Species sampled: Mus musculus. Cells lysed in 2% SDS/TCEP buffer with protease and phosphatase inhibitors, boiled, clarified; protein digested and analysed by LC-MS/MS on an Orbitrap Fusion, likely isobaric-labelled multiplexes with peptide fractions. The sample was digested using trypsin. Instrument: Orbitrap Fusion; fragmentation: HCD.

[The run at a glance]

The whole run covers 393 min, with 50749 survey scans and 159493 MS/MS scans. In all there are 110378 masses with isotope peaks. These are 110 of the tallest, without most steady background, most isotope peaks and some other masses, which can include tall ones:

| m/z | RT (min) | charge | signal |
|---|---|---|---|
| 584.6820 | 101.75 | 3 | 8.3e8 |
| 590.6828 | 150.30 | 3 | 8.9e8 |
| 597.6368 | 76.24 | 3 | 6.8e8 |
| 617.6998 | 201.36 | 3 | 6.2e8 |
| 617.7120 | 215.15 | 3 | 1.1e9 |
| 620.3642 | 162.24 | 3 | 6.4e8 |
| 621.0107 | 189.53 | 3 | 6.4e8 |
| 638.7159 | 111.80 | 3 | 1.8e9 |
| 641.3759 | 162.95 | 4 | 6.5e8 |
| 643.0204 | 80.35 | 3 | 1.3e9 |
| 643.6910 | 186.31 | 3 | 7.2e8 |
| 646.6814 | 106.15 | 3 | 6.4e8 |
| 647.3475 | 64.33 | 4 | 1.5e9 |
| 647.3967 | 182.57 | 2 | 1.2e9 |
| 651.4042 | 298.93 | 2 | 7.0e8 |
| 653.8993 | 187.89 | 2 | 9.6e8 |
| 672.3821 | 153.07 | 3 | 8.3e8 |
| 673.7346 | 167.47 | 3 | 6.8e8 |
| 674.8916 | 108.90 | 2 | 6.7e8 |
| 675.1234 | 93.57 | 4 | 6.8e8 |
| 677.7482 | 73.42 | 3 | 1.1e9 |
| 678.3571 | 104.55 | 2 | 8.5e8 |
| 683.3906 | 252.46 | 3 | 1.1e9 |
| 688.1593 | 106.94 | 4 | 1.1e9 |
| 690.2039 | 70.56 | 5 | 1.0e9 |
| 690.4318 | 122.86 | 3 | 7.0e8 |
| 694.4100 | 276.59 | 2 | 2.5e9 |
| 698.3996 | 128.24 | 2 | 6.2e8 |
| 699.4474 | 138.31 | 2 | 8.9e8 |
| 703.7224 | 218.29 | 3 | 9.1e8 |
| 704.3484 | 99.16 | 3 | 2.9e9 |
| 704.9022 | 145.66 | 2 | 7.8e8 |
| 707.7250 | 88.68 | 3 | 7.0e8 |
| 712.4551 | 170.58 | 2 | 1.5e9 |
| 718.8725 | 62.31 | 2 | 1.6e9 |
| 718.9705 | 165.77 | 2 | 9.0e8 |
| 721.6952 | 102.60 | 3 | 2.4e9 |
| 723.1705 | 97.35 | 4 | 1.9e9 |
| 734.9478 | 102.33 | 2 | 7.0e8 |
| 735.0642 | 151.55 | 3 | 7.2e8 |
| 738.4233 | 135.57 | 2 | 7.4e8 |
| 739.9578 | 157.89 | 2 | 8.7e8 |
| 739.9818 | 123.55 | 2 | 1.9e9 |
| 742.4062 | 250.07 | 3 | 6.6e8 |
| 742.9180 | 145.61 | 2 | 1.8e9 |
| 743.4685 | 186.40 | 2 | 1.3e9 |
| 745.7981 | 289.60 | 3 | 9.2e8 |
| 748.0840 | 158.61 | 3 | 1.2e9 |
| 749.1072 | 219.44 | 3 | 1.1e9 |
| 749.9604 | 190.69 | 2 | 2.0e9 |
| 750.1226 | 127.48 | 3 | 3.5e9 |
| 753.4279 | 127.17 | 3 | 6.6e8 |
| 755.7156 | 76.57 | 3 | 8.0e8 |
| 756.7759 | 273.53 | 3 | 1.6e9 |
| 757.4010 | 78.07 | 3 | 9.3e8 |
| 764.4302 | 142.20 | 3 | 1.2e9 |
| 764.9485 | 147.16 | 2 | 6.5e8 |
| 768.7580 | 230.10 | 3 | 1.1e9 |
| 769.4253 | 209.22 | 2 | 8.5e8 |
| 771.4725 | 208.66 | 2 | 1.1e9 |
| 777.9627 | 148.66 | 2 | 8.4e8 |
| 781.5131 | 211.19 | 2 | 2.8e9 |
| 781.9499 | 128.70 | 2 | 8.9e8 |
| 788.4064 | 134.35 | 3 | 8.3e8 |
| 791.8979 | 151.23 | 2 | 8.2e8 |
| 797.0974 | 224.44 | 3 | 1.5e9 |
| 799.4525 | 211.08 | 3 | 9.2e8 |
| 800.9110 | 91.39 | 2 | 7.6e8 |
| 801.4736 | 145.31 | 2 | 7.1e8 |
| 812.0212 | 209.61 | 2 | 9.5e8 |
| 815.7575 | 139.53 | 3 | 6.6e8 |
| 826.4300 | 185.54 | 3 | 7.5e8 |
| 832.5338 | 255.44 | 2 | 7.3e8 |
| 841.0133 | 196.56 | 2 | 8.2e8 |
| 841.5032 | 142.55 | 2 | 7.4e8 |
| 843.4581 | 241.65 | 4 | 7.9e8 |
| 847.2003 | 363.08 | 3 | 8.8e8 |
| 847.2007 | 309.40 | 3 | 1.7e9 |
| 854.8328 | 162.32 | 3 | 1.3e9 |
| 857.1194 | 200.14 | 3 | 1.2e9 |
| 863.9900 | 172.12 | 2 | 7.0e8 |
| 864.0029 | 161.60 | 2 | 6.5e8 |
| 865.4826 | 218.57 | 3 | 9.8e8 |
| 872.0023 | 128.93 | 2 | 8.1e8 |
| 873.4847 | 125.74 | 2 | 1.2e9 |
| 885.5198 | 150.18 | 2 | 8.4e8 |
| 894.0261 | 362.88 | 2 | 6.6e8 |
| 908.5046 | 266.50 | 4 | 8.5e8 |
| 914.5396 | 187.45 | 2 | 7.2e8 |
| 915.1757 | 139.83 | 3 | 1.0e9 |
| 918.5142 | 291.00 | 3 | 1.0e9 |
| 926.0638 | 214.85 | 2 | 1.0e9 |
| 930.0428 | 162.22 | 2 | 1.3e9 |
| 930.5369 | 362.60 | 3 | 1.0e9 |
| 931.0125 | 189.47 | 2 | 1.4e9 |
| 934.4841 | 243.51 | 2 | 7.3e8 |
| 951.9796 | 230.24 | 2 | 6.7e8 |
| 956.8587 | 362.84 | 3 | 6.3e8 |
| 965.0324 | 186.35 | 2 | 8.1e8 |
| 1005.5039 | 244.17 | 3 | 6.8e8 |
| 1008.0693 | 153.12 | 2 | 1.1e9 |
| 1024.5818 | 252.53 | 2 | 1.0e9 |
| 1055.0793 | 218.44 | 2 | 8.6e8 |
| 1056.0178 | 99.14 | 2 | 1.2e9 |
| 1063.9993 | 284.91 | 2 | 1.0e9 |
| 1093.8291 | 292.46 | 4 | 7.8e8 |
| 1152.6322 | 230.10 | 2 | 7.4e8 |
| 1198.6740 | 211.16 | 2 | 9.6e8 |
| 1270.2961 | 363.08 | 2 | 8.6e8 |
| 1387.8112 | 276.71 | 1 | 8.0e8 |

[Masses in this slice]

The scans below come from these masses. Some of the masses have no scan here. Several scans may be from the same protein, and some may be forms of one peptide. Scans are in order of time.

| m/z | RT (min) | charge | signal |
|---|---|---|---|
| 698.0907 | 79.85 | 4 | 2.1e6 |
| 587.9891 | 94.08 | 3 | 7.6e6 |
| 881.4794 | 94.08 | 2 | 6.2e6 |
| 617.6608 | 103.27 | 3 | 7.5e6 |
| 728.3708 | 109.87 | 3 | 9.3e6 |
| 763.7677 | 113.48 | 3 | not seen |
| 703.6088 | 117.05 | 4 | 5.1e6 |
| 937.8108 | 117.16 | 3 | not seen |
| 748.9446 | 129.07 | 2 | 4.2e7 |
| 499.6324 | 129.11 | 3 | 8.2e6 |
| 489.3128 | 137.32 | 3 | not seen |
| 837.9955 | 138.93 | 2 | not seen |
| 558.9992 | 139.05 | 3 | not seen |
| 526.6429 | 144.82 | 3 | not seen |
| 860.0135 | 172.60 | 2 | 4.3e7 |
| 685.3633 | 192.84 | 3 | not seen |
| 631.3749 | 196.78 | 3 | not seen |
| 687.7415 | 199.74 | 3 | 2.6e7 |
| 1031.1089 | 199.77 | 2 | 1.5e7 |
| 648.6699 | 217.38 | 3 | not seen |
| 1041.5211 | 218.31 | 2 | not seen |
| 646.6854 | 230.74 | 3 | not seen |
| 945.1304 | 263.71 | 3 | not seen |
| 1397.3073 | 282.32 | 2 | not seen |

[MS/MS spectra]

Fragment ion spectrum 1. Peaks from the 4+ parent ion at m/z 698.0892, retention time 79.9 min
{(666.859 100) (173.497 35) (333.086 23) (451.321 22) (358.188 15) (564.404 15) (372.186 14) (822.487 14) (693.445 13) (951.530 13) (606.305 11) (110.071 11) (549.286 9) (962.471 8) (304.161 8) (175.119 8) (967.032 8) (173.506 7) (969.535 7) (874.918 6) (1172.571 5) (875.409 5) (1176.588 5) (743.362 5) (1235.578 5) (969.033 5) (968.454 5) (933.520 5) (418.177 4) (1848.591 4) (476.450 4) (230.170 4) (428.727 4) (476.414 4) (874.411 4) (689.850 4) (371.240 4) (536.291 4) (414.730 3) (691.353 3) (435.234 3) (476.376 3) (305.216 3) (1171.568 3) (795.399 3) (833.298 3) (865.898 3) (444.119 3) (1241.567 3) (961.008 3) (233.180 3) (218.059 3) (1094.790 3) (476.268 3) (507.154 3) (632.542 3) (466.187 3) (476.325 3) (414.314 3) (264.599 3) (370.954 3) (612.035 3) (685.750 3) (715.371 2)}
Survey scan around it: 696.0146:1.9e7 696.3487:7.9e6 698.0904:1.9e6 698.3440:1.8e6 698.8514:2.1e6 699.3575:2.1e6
Suggested sequence: (tmtpro)-EDGHLWC(cam)ATTQDYGK(tmtpro)DER [fairly high, 90%]
Source protein: C-type mannose receptor 2 (Mrc2, Q64449)
Fragment ions:
imm. H	110.071
y1	175.119
y2	304.161
cleaved tag	305.216
b4++	372.186
b5++	428.727
y6++	536.291
b2	549.286
b3	606.305
a4	715.371
b4	743.362
y12-NH3++	865.898
y12++	874.411
y12++ iso1	874.918

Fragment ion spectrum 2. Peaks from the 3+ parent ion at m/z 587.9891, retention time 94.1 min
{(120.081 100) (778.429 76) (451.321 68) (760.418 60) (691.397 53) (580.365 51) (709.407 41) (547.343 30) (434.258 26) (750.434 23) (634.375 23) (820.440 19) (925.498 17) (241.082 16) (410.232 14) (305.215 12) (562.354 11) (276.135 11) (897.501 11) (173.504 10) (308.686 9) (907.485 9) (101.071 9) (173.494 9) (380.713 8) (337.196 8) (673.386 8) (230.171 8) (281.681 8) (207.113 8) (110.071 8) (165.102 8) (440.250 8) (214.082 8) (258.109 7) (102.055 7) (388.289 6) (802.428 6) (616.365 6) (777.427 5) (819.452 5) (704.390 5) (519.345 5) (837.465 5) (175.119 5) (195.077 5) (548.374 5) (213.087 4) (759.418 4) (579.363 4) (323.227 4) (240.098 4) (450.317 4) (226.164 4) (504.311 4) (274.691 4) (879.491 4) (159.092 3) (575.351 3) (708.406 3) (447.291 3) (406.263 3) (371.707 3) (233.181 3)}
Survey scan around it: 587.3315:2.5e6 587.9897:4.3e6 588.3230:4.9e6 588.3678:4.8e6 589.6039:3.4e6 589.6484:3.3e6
Suggested sequence: (tmtpro)-ELSGSFQEEK(tmtpro) [high, 99%]
Source protein: Autophagy-related protein 2 homolog B (Atg2b, Q80XK6)
Fragment ions:
imm. Q	101.071
imm. E	102.055
imm. F	120.081
y1++	226.164
QE-H2O internal	240.098
QE internal	258.109
FQ internal	276.135
y2-H2O++	281.681
cleaved tag	305.215
a1	406.263
y4-H2O++	410.232
b1	434.258
y1	451.321
a2	519.345
b2	547.343
y2-H2O	562.354
y2	580.365
b3-H2O	616.365
b3	634.375
b4-H2O	673.386
b4	691.397
y3	709.407
a5	750.434
b5-H2O	760.418
b5	778.429
y4-H2O	819.452
y4-NH3	820.440
y4	837.465
a6	897.501
b6-H2O	907.485
b6	925.498

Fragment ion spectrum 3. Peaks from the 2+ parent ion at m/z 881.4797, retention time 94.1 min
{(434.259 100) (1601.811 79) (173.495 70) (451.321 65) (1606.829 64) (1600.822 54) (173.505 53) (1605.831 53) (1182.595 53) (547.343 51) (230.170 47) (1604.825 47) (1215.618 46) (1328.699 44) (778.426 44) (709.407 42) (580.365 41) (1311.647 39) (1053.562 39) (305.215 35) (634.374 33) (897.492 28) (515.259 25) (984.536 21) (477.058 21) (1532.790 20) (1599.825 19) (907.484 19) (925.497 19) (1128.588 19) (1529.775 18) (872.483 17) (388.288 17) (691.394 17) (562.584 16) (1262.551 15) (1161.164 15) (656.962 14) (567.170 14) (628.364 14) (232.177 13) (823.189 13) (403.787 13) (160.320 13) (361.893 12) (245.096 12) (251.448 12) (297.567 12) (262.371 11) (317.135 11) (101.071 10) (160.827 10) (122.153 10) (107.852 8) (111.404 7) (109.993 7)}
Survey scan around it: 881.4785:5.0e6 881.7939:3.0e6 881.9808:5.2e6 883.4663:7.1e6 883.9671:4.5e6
Same neutral mass as scan 2, in a different charge state and at about the same time. Recurring here: that scan's b2, b3, b4, b5, b6, y1, y2 and y3.
Suggested sequence: (tmtpro)-ELSGSFQEEK(tmtpro) [high, 99%]
Source protein: Autophagy-related protein 2 homolog B (Atg2b, Q80XK6)
Fragment ions:
imm. Q	101.071
cleaved tag	305.215
b1	434.259
y1	451.321
b2	547.343
y2	580.365
b3	634.374
b4	691.394
y3	709.407
b5	778.426
p-H2O++	872.483
b6-H2O	907.484
b6	925.497
y5	984.536
b7	1053.562
y7	1128.588
b8	1182.595
y8	1215.618
b9	1311.647
y9	1328.699

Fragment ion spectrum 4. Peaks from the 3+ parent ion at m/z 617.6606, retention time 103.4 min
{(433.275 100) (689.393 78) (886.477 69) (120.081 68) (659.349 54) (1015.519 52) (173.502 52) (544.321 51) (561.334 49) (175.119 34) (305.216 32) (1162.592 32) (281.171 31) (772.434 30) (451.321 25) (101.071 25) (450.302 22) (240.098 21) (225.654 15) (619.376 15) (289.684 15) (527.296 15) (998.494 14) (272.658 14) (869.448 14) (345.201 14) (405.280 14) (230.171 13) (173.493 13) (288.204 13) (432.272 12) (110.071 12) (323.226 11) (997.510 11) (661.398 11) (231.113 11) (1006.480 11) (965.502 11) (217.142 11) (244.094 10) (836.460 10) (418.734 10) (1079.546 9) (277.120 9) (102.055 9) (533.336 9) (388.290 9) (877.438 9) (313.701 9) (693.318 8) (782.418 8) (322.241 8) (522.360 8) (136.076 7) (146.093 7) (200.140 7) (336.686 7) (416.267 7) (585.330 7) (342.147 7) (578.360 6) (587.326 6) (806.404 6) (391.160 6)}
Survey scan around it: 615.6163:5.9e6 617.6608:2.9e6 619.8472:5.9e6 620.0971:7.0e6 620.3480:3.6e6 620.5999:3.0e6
Suggested sequence: (tmtpro)-QQQFENLDQQLR [high, 99%]
Source protein: Sorting nexin-2 (Snx2, Q9CWK8)
Fragment ions:
imm. Q	101.071
imm. E	102.055
imm. F	120.081
y1	175.119
EN internal	244.094
FE internal	277.120
y2	288.204
cleaved tag	305.216
FEN internal	391.160
a1	405.280
y3	416.267
b1	433.275
y4-NH3	527.296
a2	533.336
y4	544.321
b2	561.334
y5	659.349
a3	661.398
b3	689.393
y6	772.434
b4	836.460
y7-NH3	869.448
y7	886.477
b5	965.502
y8-H2O	997.510
y8-NH3	998.494
y8	1015.519
b6	1079.546
y9	1162.592

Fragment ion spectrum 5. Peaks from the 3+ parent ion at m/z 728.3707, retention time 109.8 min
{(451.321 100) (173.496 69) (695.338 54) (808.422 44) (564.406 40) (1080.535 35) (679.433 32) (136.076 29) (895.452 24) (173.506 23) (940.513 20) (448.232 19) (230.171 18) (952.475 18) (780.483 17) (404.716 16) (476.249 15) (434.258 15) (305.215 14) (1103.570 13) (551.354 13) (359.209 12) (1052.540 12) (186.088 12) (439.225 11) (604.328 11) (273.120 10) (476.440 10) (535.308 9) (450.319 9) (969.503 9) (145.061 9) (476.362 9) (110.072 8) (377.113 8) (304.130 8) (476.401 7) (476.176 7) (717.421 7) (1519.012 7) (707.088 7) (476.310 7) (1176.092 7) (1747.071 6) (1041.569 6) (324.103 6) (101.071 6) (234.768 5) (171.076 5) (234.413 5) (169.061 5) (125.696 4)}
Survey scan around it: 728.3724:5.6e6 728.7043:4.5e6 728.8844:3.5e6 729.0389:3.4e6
Suggested sequence: (tmtpro)-ETC(cam)LSGQYC(cam)TDIK(tmtpro) [high, 99%]
Source protein: Rho GTPase-activating protein 5 (Arhgap5, P97393)
Fragment ions:
imm. Q	101.071
imm. Y	136.076
SG internal	145.061
GQ internal	186.088
SGQ internal	273.120
cleaved tag	305.215
YC(cam) internal	324.103
C(cam)TD internal	377.113
b1	434.258
y1	451.321
b2	535.308
y2	564.406
y3	679.433
b3	695.338
y4	780.483
b4	808.422
b5	895.452
y5	940.513
b6	952.475
a7	1052.540
b7	1080.535
y6	1103.570

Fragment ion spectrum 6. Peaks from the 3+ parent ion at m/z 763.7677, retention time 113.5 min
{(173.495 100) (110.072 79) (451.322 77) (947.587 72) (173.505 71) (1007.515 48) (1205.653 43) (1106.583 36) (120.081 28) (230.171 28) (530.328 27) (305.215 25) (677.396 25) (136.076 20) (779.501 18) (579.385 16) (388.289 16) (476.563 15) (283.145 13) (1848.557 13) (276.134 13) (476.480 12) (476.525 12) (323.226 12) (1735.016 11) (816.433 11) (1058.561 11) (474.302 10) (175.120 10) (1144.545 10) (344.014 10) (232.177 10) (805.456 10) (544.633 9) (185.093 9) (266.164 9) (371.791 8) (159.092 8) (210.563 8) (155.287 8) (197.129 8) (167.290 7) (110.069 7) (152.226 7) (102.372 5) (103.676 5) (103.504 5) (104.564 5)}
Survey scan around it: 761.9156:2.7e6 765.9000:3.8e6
Suggested sequence: (tmtpro)-GPAFQSDVVHPASLQK(tmtpro) [high, 99%]
Source protein: Autophagy-related protein 2 homolog B (Atg2b, Q80XK6)
Fragment ions:
imm. H	110.072
imm. F	120.081
FQ internal	276.134
cleaved tag	305.215
y1	451.322
y6++	474.302
b3	530.328
y2	579.385
b4	677.396
y4	779.501
b5	805.456
y6	947.587
b7	1007.515
b8	1106.583
b9	1205.653

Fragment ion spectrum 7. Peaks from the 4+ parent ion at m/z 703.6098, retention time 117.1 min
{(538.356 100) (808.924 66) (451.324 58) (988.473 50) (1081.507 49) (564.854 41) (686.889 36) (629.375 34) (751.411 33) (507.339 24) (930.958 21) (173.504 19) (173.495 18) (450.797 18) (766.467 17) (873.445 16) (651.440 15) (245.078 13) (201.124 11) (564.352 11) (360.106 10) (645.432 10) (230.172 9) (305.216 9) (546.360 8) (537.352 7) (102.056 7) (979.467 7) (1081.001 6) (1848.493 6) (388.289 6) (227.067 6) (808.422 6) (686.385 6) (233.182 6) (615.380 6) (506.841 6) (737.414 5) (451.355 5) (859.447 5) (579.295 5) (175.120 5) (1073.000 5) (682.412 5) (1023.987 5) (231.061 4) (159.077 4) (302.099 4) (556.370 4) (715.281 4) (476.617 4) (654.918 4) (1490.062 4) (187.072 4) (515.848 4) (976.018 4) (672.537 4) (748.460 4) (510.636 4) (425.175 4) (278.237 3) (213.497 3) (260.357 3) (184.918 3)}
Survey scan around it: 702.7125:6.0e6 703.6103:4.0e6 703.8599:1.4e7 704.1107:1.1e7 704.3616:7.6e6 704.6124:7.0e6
Suggested sequence: (ac)-M(ox)SANK(tmtpro)GWWVPPEGEDNLSK(tmtpro) [medium, 65%]; alternatively another sequence or form [very low, 35%]
Source protein: HIG1 domain family member 1B (Higd1b, Q99JY6), if the peptide is right
Fragment ions:
imm. E	102.056
GED internal	302.099
cleaved tag	305.216
y1	451.324
y2	538.356
y3	651.440
y4-NH3	748.460
b11++	808.924
b12++	873.445
b15++	1023.987
b16++	1081.001

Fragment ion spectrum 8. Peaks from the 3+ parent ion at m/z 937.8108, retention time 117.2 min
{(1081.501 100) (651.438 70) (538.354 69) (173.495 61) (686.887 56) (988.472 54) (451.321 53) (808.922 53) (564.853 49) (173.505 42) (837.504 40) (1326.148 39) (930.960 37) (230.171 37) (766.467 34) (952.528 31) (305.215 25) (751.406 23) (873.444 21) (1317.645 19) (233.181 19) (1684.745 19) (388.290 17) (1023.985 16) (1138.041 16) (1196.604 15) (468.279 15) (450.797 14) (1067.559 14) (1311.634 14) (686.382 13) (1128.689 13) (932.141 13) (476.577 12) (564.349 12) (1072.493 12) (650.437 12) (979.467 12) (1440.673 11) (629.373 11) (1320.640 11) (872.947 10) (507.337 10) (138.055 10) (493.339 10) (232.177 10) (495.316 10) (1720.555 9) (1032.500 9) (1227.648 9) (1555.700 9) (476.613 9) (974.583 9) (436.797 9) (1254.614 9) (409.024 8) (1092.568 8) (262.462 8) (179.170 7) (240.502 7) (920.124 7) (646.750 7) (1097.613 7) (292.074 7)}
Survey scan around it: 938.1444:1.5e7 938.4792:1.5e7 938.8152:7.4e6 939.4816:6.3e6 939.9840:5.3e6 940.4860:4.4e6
Suggested sequence: (ac)-M(ox)SANK(tmtpro)GWWVPPEGEDNLSK(tmtpro) [low, 45%]; alternatively another sequence or form [low, 55%]
Source protein: HIG1 domain family member 1B (Higd1b, Q99JY6), if the peptide is right
Fragment ions:
cleaved tag	305.215
y1	451.321
y2	538.354
y3	651.438
b11++	808.922
b12++	873.444
p-NH3+++	932.141
b15++	1023.985
b16-NH3++	1072.493

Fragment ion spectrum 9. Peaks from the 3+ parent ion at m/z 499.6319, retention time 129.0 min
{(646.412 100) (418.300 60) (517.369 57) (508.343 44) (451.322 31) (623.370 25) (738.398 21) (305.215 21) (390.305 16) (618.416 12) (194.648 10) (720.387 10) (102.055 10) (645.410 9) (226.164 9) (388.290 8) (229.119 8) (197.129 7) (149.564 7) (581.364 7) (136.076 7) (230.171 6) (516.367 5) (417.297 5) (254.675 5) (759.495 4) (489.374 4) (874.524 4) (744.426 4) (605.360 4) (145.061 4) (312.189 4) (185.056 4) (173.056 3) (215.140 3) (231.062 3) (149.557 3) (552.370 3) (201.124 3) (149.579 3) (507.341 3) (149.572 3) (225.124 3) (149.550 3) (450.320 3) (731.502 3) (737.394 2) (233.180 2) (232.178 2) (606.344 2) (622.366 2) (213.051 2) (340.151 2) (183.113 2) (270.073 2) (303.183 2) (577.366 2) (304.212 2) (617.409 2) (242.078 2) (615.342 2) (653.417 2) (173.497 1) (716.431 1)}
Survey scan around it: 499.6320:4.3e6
Suggested sequence: (tmtpro)-IYHRDGK(tmtpro) [fairly high, 85%]; alternatively another sequence or form [very low, 15%]
Source protein: Phosphatidylinositol 3-kinase regulatory subunit gamma (Pik3r3, Q64143)
Fragment ions:
imm. Y	136.076
y1++	226.164
y2++	254.675
y3-H2O++	303.183
cleaved tag	305.215
y3++	312.189
a1	390.305
b1	418.300
y1	451.322
y2	508.343
b2	581.364
y3-H2O	605.360
y3-NH3	606.344
y3	623.370
b4	874.524

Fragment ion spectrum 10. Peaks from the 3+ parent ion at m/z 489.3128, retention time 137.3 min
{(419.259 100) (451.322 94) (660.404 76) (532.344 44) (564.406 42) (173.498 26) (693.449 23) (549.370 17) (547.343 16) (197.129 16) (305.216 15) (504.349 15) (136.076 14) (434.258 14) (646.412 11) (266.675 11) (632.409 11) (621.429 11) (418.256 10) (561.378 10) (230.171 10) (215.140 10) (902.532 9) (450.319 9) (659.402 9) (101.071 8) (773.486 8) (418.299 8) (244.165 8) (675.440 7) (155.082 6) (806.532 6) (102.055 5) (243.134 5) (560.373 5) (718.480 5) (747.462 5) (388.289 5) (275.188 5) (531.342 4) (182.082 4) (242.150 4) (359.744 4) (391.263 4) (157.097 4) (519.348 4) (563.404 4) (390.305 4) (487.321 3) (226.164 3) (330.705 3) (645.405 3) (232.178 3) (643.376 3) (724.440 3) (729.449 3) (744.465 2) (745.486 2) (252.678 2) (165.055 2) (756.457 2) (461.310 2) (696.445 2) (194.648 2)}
Suggested sequence: (tmtpro)-ELLSPGIK(tmtpro) via the M+1 peak [fairly high, 90%]
Source protein: Ubiquitin carboxyl-terminal hydrolase 10 (Usp10, P52479)
Fragment ions:
imm. E	102.055
y1++	226.164
cleaved tag	305.216
y4++	359.744
b1	434.258
y1	451.322
a2	519.348
b2	547.343
y2	564.406
y3	621.429
y4	718.480
b4-H2O	729.449
b4	747.462

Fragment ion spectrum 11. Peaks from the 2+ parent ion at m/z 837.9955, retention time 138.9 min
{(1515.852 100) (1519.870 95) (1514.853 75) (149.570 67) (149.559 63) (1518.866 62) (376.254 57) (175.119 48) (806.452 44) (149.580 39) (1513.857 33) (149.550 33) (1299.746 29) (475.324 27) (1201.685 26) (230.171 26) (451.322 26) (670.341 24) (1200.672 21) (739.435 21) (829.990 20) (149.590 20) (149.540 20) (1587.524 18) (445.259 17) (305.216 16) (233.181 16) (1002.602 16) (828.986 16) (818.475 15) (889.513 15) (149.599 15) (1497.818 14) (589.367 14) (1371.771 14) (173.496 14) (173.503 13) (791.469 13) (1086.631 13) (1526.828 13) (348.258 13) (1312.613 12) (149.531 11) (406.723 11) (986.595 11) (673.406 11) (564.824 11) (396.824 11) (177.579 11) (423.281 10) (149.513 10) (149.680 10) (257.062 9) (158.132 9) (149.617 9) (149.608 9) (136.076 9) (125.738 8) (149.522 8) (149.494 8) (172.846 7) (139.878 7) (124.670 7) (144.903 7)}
Suggested sequence: (tmtpro)-AVNTQALSGAGILR [high, 99%]
Source protein: Sorting nexin-2 (Snx2, Q9CWK8)
Fragment ions:
y1	175.119
cleaved tag	305.216
a1	348.258
b1	376.254
b2	475.324
b3	589.367
y7	673.406
b5	818.475
b6	889.513
b7	1002.602
y11	1086.631
y12	1200.672
y12 iso1	1201.685
y13	1299.746

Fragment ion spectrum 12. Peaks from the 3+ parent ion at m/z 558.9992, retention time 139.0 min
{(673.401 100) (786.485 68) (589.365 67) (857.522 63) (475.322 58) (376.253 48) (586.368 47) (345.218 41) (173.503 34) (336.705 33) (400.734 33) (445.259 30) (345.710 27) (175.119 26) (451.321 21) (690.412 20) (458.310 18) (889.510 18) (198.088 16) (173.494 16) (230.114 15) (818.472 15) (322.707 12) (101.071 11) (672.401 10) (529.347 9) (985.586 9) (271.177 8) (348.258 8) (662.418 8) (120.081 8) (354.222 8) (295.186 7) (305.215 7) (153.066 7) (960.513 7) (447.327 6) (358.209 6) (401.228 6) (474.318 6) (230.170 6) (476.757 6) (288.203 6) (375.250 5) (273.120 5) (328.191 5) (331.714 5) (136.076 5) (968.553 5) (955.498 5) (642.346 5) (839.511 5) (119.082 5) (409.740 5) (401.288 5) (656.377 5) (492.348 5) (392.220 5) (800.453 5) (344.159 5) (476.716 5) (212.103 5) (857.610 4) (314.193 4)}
The same neutral mass as scan 11, in a different charge state and at about the same time. Recurring here: that scan's b1, b2, b3, b5, b6, y1 and y7.
Suggested sequence: (tmtpro)-AVNTQALSGAGILR [high, 99%]
Source protein: Sorting nexin-2 (Snx2, Q9CWK8)
Fragment ions:
imm. Q	101.071
y1	175.119
TQ-H2O internal	212.103
TQ internal	230.114
y2-NH3	271.177
SGAG internal	273.120
y2	288.203
cleaved tag	305.215
NTQ internal	344.159
a1	348.258
b1	376.253
y3	401.288
a2	447.327
y4	458.310
b2	475.322
y5	529.347
y6	586.368
b3	589.365
y7-NH3	656.377
a4	662.418
b4-H2O	672.401
y7	673.401
b4	690.412
y8	786.485
b5-H2O	800.453
b5	818.472
y9-H2O	839.511
y9	857.522
b6	889.510
y10-NH3	968.553
y10	985.586

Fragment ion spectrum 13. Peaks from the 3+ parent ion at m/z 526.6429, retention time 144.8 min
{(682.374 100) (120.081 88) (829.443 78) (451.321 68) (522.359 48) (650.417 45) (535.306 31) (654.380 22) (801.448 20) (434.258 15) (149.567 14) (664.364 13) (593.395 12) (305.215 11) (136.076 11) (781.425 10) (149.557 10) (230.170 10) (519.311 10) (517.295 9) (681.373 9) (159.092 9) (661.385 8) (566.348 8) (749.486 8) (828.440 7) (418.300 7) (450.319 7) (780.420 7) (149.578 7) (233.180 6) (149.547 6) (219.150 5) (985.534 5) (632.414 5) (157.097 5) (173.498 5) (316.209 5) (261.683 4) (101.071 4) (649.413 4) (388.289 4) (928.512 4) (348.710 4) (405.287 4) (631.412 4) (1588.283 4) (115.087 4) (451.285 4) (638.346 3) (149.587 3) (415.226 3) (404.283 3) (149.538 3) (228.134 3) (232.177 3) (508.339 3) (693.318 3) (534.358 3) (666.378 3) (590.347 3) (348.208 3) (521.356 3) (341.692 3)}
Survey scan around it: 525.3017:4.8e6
Suggested sequence: (tmtpro)-ETFFVGAAK(tmtpro) [high, 99%]
Source protein: Fas apoptotic inhibitory molecule 1 (Faim, Q9WUD8)
Fragment ions:
imm. F	120.081
VG internal	157.097
VGA internal	228.134
y2++	261.683
cleaved tag	305.215
b1	434.258
y1	451.321
b2-H2O	517.295
y2	522.359
b2	535.306
y3	593.395
y4	650.417
a3	654.380
b3-H2O	664.364
b3	682.374
y5	749.486
a4	801.448
b4	829.443
b5	928.512
b6	985.534

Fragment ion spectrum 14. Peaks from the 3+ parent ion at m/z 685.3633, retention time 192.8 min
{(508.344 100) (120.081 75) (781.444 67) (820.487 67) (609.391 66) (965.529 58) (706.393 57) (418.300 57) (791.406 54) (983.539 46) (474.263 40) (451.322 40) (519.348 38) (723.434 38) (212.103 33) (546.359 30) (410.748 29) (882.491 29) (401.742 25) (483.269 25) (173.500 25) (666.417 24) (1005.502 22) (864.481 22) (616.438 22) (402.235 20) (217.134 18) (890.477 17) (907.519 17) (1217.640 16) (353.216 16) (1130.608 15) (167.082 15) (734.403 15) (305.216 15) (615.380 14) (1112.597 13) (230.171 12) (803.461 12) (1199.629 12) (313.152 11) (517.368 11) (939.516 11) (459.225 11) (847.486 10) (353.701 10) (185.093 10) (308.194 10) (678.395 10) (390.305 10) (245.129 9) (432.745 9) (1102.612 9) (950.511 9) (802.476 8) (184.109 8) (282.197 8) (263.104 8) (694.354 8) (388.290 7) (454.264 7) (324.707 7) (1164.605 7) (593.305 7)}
Suggested sequence: (tmtpro)-LQC(cam)PFVDVPTGTYPR [high, 99%]
Source protein: Rho GTPase-activating protein 5 (Arhgap5, P97393)
Fragment ions:
imm. F	120.081
cleaved tag	305.216
a1	390.305
b1	418.300
PFVD internal	459.225
b2	546.359
y5	593.305
a3	678.395
y6	694.354
b3	706.393
y7	791.406
y8	890.477
b5	950.511
y9	1005.502
b7	1164.605

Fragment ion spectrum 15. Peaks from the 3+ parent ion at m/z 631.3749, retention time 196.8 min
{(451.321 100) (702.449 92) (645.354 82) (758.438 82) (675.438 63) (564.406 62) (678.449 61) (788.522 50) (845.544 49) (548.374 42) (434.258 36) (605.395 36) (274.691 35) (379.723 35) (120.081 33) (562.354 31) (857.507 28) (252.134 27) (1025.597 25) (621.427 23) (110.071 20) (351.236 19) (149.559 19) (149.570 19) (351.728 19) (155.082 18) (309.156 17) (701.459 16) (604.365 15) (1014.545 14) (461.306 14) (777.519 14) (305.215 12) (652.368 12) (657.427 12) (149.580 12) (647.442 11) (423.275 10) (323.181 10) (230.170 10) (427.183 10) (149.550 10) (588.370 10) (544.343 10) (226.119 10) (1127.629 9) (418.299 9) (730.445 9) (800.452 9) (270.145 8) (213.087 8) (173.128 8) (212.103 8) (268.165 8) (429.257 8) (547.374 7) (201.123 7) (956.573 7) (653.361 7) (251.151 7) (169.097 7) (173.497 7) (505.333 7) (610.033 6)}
Suggested sequence: (tmtpro)-EPNLVVSFPGPK(tmtpro) [high, 99%]
Source protein: Autophagy-related protein 2 homolog B (Atg2b, Q80XK6)
Fragment ions:
imm. F	120.081
PG internal	155.082
PN internal	212.103
PGP internal	252.134
y2++	274.691
cleaved tag	305.215
y4++	351.728
b1	434.258
y1	451.321
y2	548.374
y3-NH3	588.370
y3	605.395
b3	645.354
y4	702.449
a4	730.445
b4	758.438
b5	857.507
b6	956.573
b7-H2O	1025.597

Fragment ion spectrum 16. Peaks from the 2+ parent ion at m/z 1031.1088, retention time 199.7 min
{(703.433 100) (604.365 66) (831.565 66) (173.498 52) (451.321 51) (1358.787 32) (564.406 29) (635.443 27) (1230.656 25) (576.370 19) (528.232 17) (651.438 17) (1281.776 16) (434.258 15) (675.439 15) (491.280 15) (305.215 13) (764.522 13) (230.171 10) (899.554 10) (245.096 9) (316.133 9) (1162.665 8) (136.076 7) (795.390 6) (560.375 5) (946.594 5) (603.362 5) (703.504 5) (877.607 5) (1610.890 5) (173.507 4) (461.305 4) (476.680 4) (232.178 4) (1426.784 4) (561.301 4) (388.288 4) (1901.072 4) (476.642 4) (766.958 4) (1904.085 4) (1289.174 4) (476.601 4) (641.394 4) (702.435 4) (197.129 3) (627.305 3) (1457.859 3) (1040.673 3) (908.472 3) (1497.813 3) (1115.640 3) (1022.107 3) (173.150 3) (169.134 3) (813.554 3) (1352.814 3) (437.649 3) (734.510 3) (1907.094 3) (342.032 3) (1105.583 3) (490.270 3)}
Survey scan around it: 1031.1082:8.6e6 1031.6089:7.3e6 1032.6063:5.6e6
Suggested sequence: (tmtpro)-EGLVPVSEDPVAIK(tmtpro) [high, 99%]
Source protein: Ubiquitin carboxyl-terminal hydrolase 10 (Usp10, P52479)
Fragment ions:
VP-CO internal	169.134
VP internal	197.129
cleaved tag	305.215
b1	434.258
y1	451.321
b2	491.280
PVSED internal	528.232
y2	564.406
a3	576.370
b3	604.365
y3	635.443
a4	675.439
b4	703.433
y4	734.510
y5	831.565
b6	899.554
y6	946.594
p-H2O++	1022.107
b8	1115.640
y8	1162.665
b9	1230.656
y10	1358.787
b11	1426.784
y11	1457.859
b12	1497.813
b13	1610.890

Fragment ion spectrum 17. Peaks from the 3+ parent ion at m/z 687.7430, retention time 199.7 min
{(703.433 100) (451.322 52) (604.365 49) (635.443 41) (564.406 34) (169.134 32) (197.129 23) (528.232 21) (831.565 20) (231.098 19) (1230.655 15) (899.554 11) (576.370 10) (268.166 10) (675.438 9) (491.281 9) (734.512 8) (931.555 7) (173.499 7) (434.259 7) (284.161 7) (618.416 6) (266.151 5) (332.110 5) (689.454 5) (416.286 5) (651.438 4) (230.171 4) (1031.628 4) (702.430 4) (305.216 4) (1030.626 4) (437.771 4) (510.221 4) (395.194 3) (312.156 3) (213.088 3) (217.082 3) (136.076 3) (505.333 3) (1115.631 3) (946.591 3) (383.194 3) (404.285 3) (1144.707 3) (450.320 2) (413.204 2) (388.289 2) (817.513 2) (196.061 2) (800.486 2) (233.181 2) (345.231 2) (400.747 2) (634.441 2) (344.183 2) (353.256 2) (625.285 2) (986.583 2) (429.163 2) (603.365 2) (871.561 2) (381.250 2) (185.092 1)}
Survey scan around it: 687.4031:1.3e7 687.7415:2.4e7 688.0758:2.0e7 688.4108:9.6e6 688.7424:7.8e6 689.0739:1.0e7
The same neutral mass as scan 16, in a different charge state and at about the same time. Shared peaks include that scan's b8, b9, y1, y2, y3, y4, y5 and y6.
Suggested sequence: (tmtpro)-EGLVPVSEDPVAIK(tmtpro) [high, 99%]
Source protein: Ubiquitin carboxyl-terminal hydrolase 10 (Usp10, P52479)
Fragment ions:
VP-CO internal	169.134
DP-CO internal	185.092
VP internal	197.129
DP internal	213.088
SE internal	217.082
PVS-H2O internal	266.151
PVA internal	268.166
PVS internal	284.161
cleaved tag	305.216
DPV internal	312.156
SED internal	332.110
PVAI internal	381.250
DPVA internal	383.194
PVSE internal	413.204
y5++	416.286
SEDP internal	429.163
b1	434.259
y1	451.322
b2	491.281
PVSED internal	528.232
y2	564.406
a3	576.370
b3	604.365
y3-NH3	618.416
PVSEDP internal	625.285
y3	635.443
a4	675.438
b4	703.433
y4	734.512
b5	800.486
y5	831.565
a6	871.561
b6	899.554
y6	946.591
b7	986.583
b8	1115.631
b9	1230.655

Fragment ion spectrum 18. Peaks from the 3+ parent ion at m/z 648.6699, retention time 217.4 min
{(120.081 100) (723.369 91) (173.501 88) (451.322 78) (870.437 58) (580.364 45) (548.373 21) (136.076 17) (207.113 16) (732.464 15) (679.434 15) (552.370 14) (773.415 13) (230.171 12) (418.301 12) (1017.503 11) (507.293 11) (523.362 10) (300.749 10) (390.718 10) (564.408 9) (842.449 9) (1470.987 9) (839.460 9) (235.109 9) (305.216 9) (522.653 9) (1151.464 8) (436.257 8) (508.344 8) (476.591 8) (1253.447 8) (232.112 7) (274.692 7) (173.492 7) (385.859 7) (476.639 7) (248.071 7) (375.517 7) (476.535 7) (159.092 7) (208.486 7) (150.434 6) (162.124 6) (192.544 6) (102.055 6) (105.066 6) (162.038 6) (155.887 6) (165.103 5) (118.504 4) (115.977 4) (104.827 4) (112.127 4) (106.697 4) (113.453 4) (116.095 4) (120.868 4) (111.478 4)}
Suggested sequence: (tmtpro)-MATDFFSC(cam)VEK(tmtpro) via the M+1 peak [high, 99%]
Source protein: Autophagy-related protein 2 homolog B (Atg2b, Q80XK6)
Fragment ions:
imm. E	102.055
imm. F	120.081
FS-CO internal	207.113
FS internal	235.109
SC(cam) internal	248.071
cleaved tag	305.216
b1	436.257
y1	451.322
b2	507.293
y2	580.364
y3	679.434
b4	723.369
y4	839.460
b5	870.437
b6	1017.503

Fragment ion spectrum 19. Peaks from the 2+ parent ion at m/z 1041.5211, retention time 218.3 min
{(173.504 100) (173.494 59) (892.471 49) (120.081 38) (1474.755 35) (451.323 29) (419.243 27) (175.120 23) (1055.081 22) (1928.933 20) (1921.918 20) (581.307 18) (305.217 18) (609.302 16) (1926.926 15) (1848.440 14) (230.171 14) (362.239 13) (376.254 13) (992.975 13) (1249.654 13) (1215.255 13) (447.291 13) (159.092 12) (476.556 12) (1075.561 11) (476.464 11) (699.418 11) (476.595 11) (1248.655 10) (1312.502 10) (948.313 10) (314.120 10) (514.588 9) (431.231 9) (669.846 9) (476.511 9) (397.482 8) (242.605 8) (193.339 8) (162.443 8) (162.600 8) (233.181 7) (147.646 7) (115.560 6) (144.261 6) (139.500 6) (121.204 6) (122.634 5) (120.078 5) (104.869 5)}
Suggested sequence: (tmtpro)-GSC(cam)PQGLADSSWIPFR [fairly high, 90%]
Source protein: C-type mannose receptor 2 (Mrc2, Q64449)
Fragment ions:
imm. F	120.081
imm. W	159.092
y1	175.120
cleaved tag	305.217
b1	362.239
y3	419.243
a3	581.307
b3	609.302
y7	892.471
b8	1075.561
y11	1248.655
y11 iso1	1249.654

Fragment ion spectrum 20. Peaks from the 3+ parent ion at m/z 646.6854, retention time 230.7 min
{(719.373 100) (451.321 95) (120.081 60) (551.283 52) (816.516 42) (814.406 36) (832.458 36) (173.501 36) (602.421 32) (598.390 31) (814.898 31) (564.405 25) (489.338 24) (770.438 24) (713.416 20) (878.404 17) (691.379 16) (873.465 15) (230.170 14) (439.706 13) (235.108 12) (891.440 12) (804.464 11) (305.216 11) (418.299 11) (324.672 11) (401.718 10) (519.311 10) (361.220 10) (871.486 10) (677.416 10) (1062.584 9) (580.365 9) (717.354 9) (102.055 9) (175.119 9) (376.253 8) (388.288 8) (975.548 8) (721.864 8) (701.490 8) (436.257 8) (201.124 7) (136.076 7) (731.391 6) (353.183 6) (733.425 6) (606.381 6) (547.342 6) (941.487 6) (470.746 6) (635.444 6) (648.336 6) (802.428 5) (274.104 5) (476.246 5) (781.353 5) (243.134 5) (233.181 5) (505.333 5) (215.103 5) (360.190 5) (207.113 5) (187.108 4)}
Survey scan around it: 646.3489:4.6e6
Suggested sequence: (tmtpro)-MDPAIFSTGDFK(tmtpro) via the M+1 peak [high, 99%]
Source protein: Autophagy-related protein 2 homolog B (Atg2b, Q80XK6)
Fragment ions:
imm. F	120.081
FS-CO internal	207.113
FS internal	235.108
TGD internal	274.104
cleaved tag	305.216
b1	436.257
y1	451.321
b2	551.283
y2	598.390
b3	648.336
a4	691.379
y3	713.416
b4	719.373
y4	770.438
a5	804.464
b5	832.458
y5	871.486
y6-NH3	941.487

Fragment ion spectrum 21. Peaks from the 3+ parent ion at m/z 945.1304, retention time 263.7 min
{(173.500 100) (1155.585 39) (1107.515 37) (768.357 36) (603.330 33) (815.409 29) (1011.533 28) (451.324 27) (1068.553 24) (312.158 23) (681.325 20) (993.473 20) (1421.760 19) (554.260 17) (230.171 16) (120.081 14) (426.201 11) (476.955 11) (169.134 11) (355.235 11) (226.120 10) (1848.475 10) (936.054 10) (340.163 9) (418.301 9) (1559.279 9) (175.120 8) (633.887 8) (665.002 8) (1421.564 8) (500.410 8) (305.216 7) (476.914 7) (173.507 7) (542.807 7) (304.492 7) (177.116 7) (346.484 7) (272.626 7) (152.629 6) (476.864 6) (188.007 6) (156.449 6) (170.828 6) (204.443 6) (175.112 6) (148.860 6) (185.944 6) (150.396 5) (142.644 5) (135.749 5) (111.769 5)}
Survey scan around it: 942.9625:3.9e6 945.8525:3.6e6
Suggested sequence: (tmtpro)-TC(cam)DSPQNPVDFISGPVPDSPFPR [fairly high, 90%]
Source protein: Ubiquitin carboxyl-terminal hydrolase 10 (Usp10, P52479)
Fragment ions:
imm. F	120.081
y1	175.120
cleaved tag	305.216
PVD internal	312.158
PQN internal	340.163
NPVD internal	426.201
y5	603.330
b3	681.325
b4	768.357
y7	815.409
b6	993.473
y9	1011.533
y10	1068.553
b7	1107.515
y11	1155.585

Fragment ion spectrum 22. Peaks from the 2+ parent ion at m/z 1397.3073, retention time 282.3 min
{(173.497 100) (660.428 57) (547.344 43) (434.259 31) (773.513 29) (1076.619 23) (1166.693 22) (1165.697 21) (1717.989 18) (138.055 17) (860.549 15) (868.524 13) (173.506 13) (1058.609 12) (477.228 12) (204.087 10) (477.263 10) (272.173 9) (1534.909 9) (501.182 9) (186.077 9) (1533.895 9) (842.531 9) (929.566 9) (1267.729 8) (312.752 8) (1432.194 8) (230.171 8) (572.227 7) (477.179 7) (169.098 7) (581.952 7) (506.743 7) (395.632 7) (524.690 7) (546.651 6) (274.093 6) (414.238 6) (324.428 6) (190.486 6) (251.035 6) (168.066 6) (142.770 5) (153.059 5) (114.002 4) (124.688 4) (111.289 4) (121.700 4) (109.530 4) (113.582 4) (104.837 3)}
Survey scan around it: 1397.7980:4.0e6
Suggested sequence: (tmtpro)-ELILSSEPSPAVTPVTPTTLIAPR [fairly high, 90%]
Source protein: Sorting nexin-2 (Snx2, Q9CWK8)
Fragment ions:
PA internal	169.098
y2	272.173
b1	434.259
b2	547.344
b3	660.428
b4	773.513
b5-H2O	842.531
b5	860.549
y8	868.524
b6-H2O	929.566
b7-H2O	1058.609
b7	1076.619
y11	1165.697
y11 iso1	1166.693
y15	1533.895
y15 iso1	1534.909
y17	1717.989

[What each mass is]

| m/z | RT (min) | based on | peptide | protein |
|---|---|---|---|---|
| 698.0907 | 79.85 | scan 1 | (tmtpro)-EDGHLWC(cam)ATTQDYGK(tmtpro)DER | Mrc2 |
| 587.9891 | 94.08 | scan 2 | (tmtpro)-ELSGSFQEEK(tmtpro) | Atg2b |
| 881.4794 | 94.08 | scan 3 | (tmtpro)-ELSGSFQEEK(tmtpro) | Atg2b |
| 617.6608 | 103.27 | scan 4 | (tmtpro)-QQQFENLDQQLR | Snx2 |
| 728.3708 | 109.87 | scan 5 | (tmtpro)-ETC(cam)LSGQYC(cam)TDIK(tmtpro) | Arhgap5 |
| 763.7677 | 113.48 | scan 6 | (tmtpro)-GPAFQSDVVHPASLQK(tmtpro) | Atg2b |
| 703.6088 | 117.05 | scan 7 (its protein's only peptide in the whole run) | (ac)-M(ox)SANK(tmtpro)GWWVPPEGEDNLSK(tmtpro) (uncertain) | Higd1b, if the peptide is right (rests on one peptide) |
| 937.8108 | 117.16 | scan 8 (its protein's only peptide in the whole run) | (ac)-M(ox)SANK(tmtpro)GWWVPPEGEDNLSK(tmtpro) (only a guess) | Higd1b, if the peptide is right (rests on one peptide) |
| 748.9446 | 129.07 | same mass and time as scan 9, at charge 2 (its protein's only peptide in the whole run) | (tmtpro)-IYHRDGK(tmtpro) | Pik3r3 (rests on one peptide) |
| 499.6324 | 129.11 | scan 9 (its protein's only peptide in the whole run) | (tmtpro)-IYHRDGK(tmtpro) | Pik3r3 (rests on one peptide) |
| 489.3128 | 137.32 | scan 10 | (tmtpro)-ELLSPGIK(tmtpro) via the M+1 peak | Usp10 |
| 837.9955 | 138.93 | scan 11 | (tmtpro)-AVNTQALSGAGILR | Snx2 |
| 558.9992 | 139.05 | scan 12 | (tmtpro)-AVNTQALSGAGILR | Snx2 |
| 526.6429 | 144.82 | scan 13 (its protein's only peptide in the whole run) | (tmtpro)-ETFFVGAAK(tmtpro) | Faim (rests on one peptide) |
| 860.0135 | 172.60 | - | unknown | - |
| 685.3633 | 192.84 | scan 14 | (tmtpro)-LQC(cam)PFVDVPTGTYPR | Arhgap5 |
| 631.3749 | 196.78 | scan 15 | (tmtpro)-EPNLVVSFPGPK(tmtpro) | Atg2b |
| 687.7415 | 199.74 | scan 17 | (tmtpro)-EGLVPVSEDPVAIK(tmtpro) | Usp10 |
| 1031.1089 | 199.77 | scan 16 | (tmtpro)-EGLVPVSEDPVAIK(tmtpro) | Usp10 |
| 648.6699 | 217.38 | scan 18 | (tmtpro)-MATDFFSC(cam)VEK(tmtpro) via the M+1 peak | Atg2b |
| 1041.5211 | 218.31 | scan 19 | (tmtpro)-GSC(cam)PQGLADSSWIPFR | Mrc2 |
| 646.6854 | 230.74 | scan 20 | (tmtpro)-MDPAIFSTGDFK(tmtpro) via the M+1 peak | Atg2b |
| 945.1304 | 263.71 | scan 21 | (tmtpro)-TC(cam)DSPQNPVDFISGPVPDSPFPR | Usp10 |
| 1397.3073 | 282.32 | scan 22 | (tmtpro)-ELILSSEPSPAVTPVTPTTLIAPR | Snx2 |

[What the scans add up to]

- Scans 1 and 19: 2 peptides of C-type mannose receptor 2 (Mrc2, Q64449). These scans cover residues 206-223 and 1257-1272 of its 1479 residues.
- Scans 2, 3, 6, 15, 18 and 20: 5 peptides of Autophagy-related protein 2 homolog B (Atg2b, Q80XK6). These scans cover residues 472-487, 538-560, 809-818 and 1759-1770 of its 2075 residues.
- Scans 4, 11, 12 and 22: 3 peptides of Sorting nexin-2 (Snx2, Q9CWK8). These scans cover residues 89-112, 270-283 and 310-321 of its 519 residues.
- Scans 5 and 14: 2 peptides of Rho GTPase-activating protein 5 (Arhgap5, P97393). These scans cover residues 555-567 and 725-739 of its 1503 residues.
- Scans 10, 16, 17 and 21: 3 peptides of Ubiquitin carboxyl-terminal hydrolase 10 (Usp10, P52479). These scans cover residues 205-227, 376-389 and 709-716 of its 792 residues.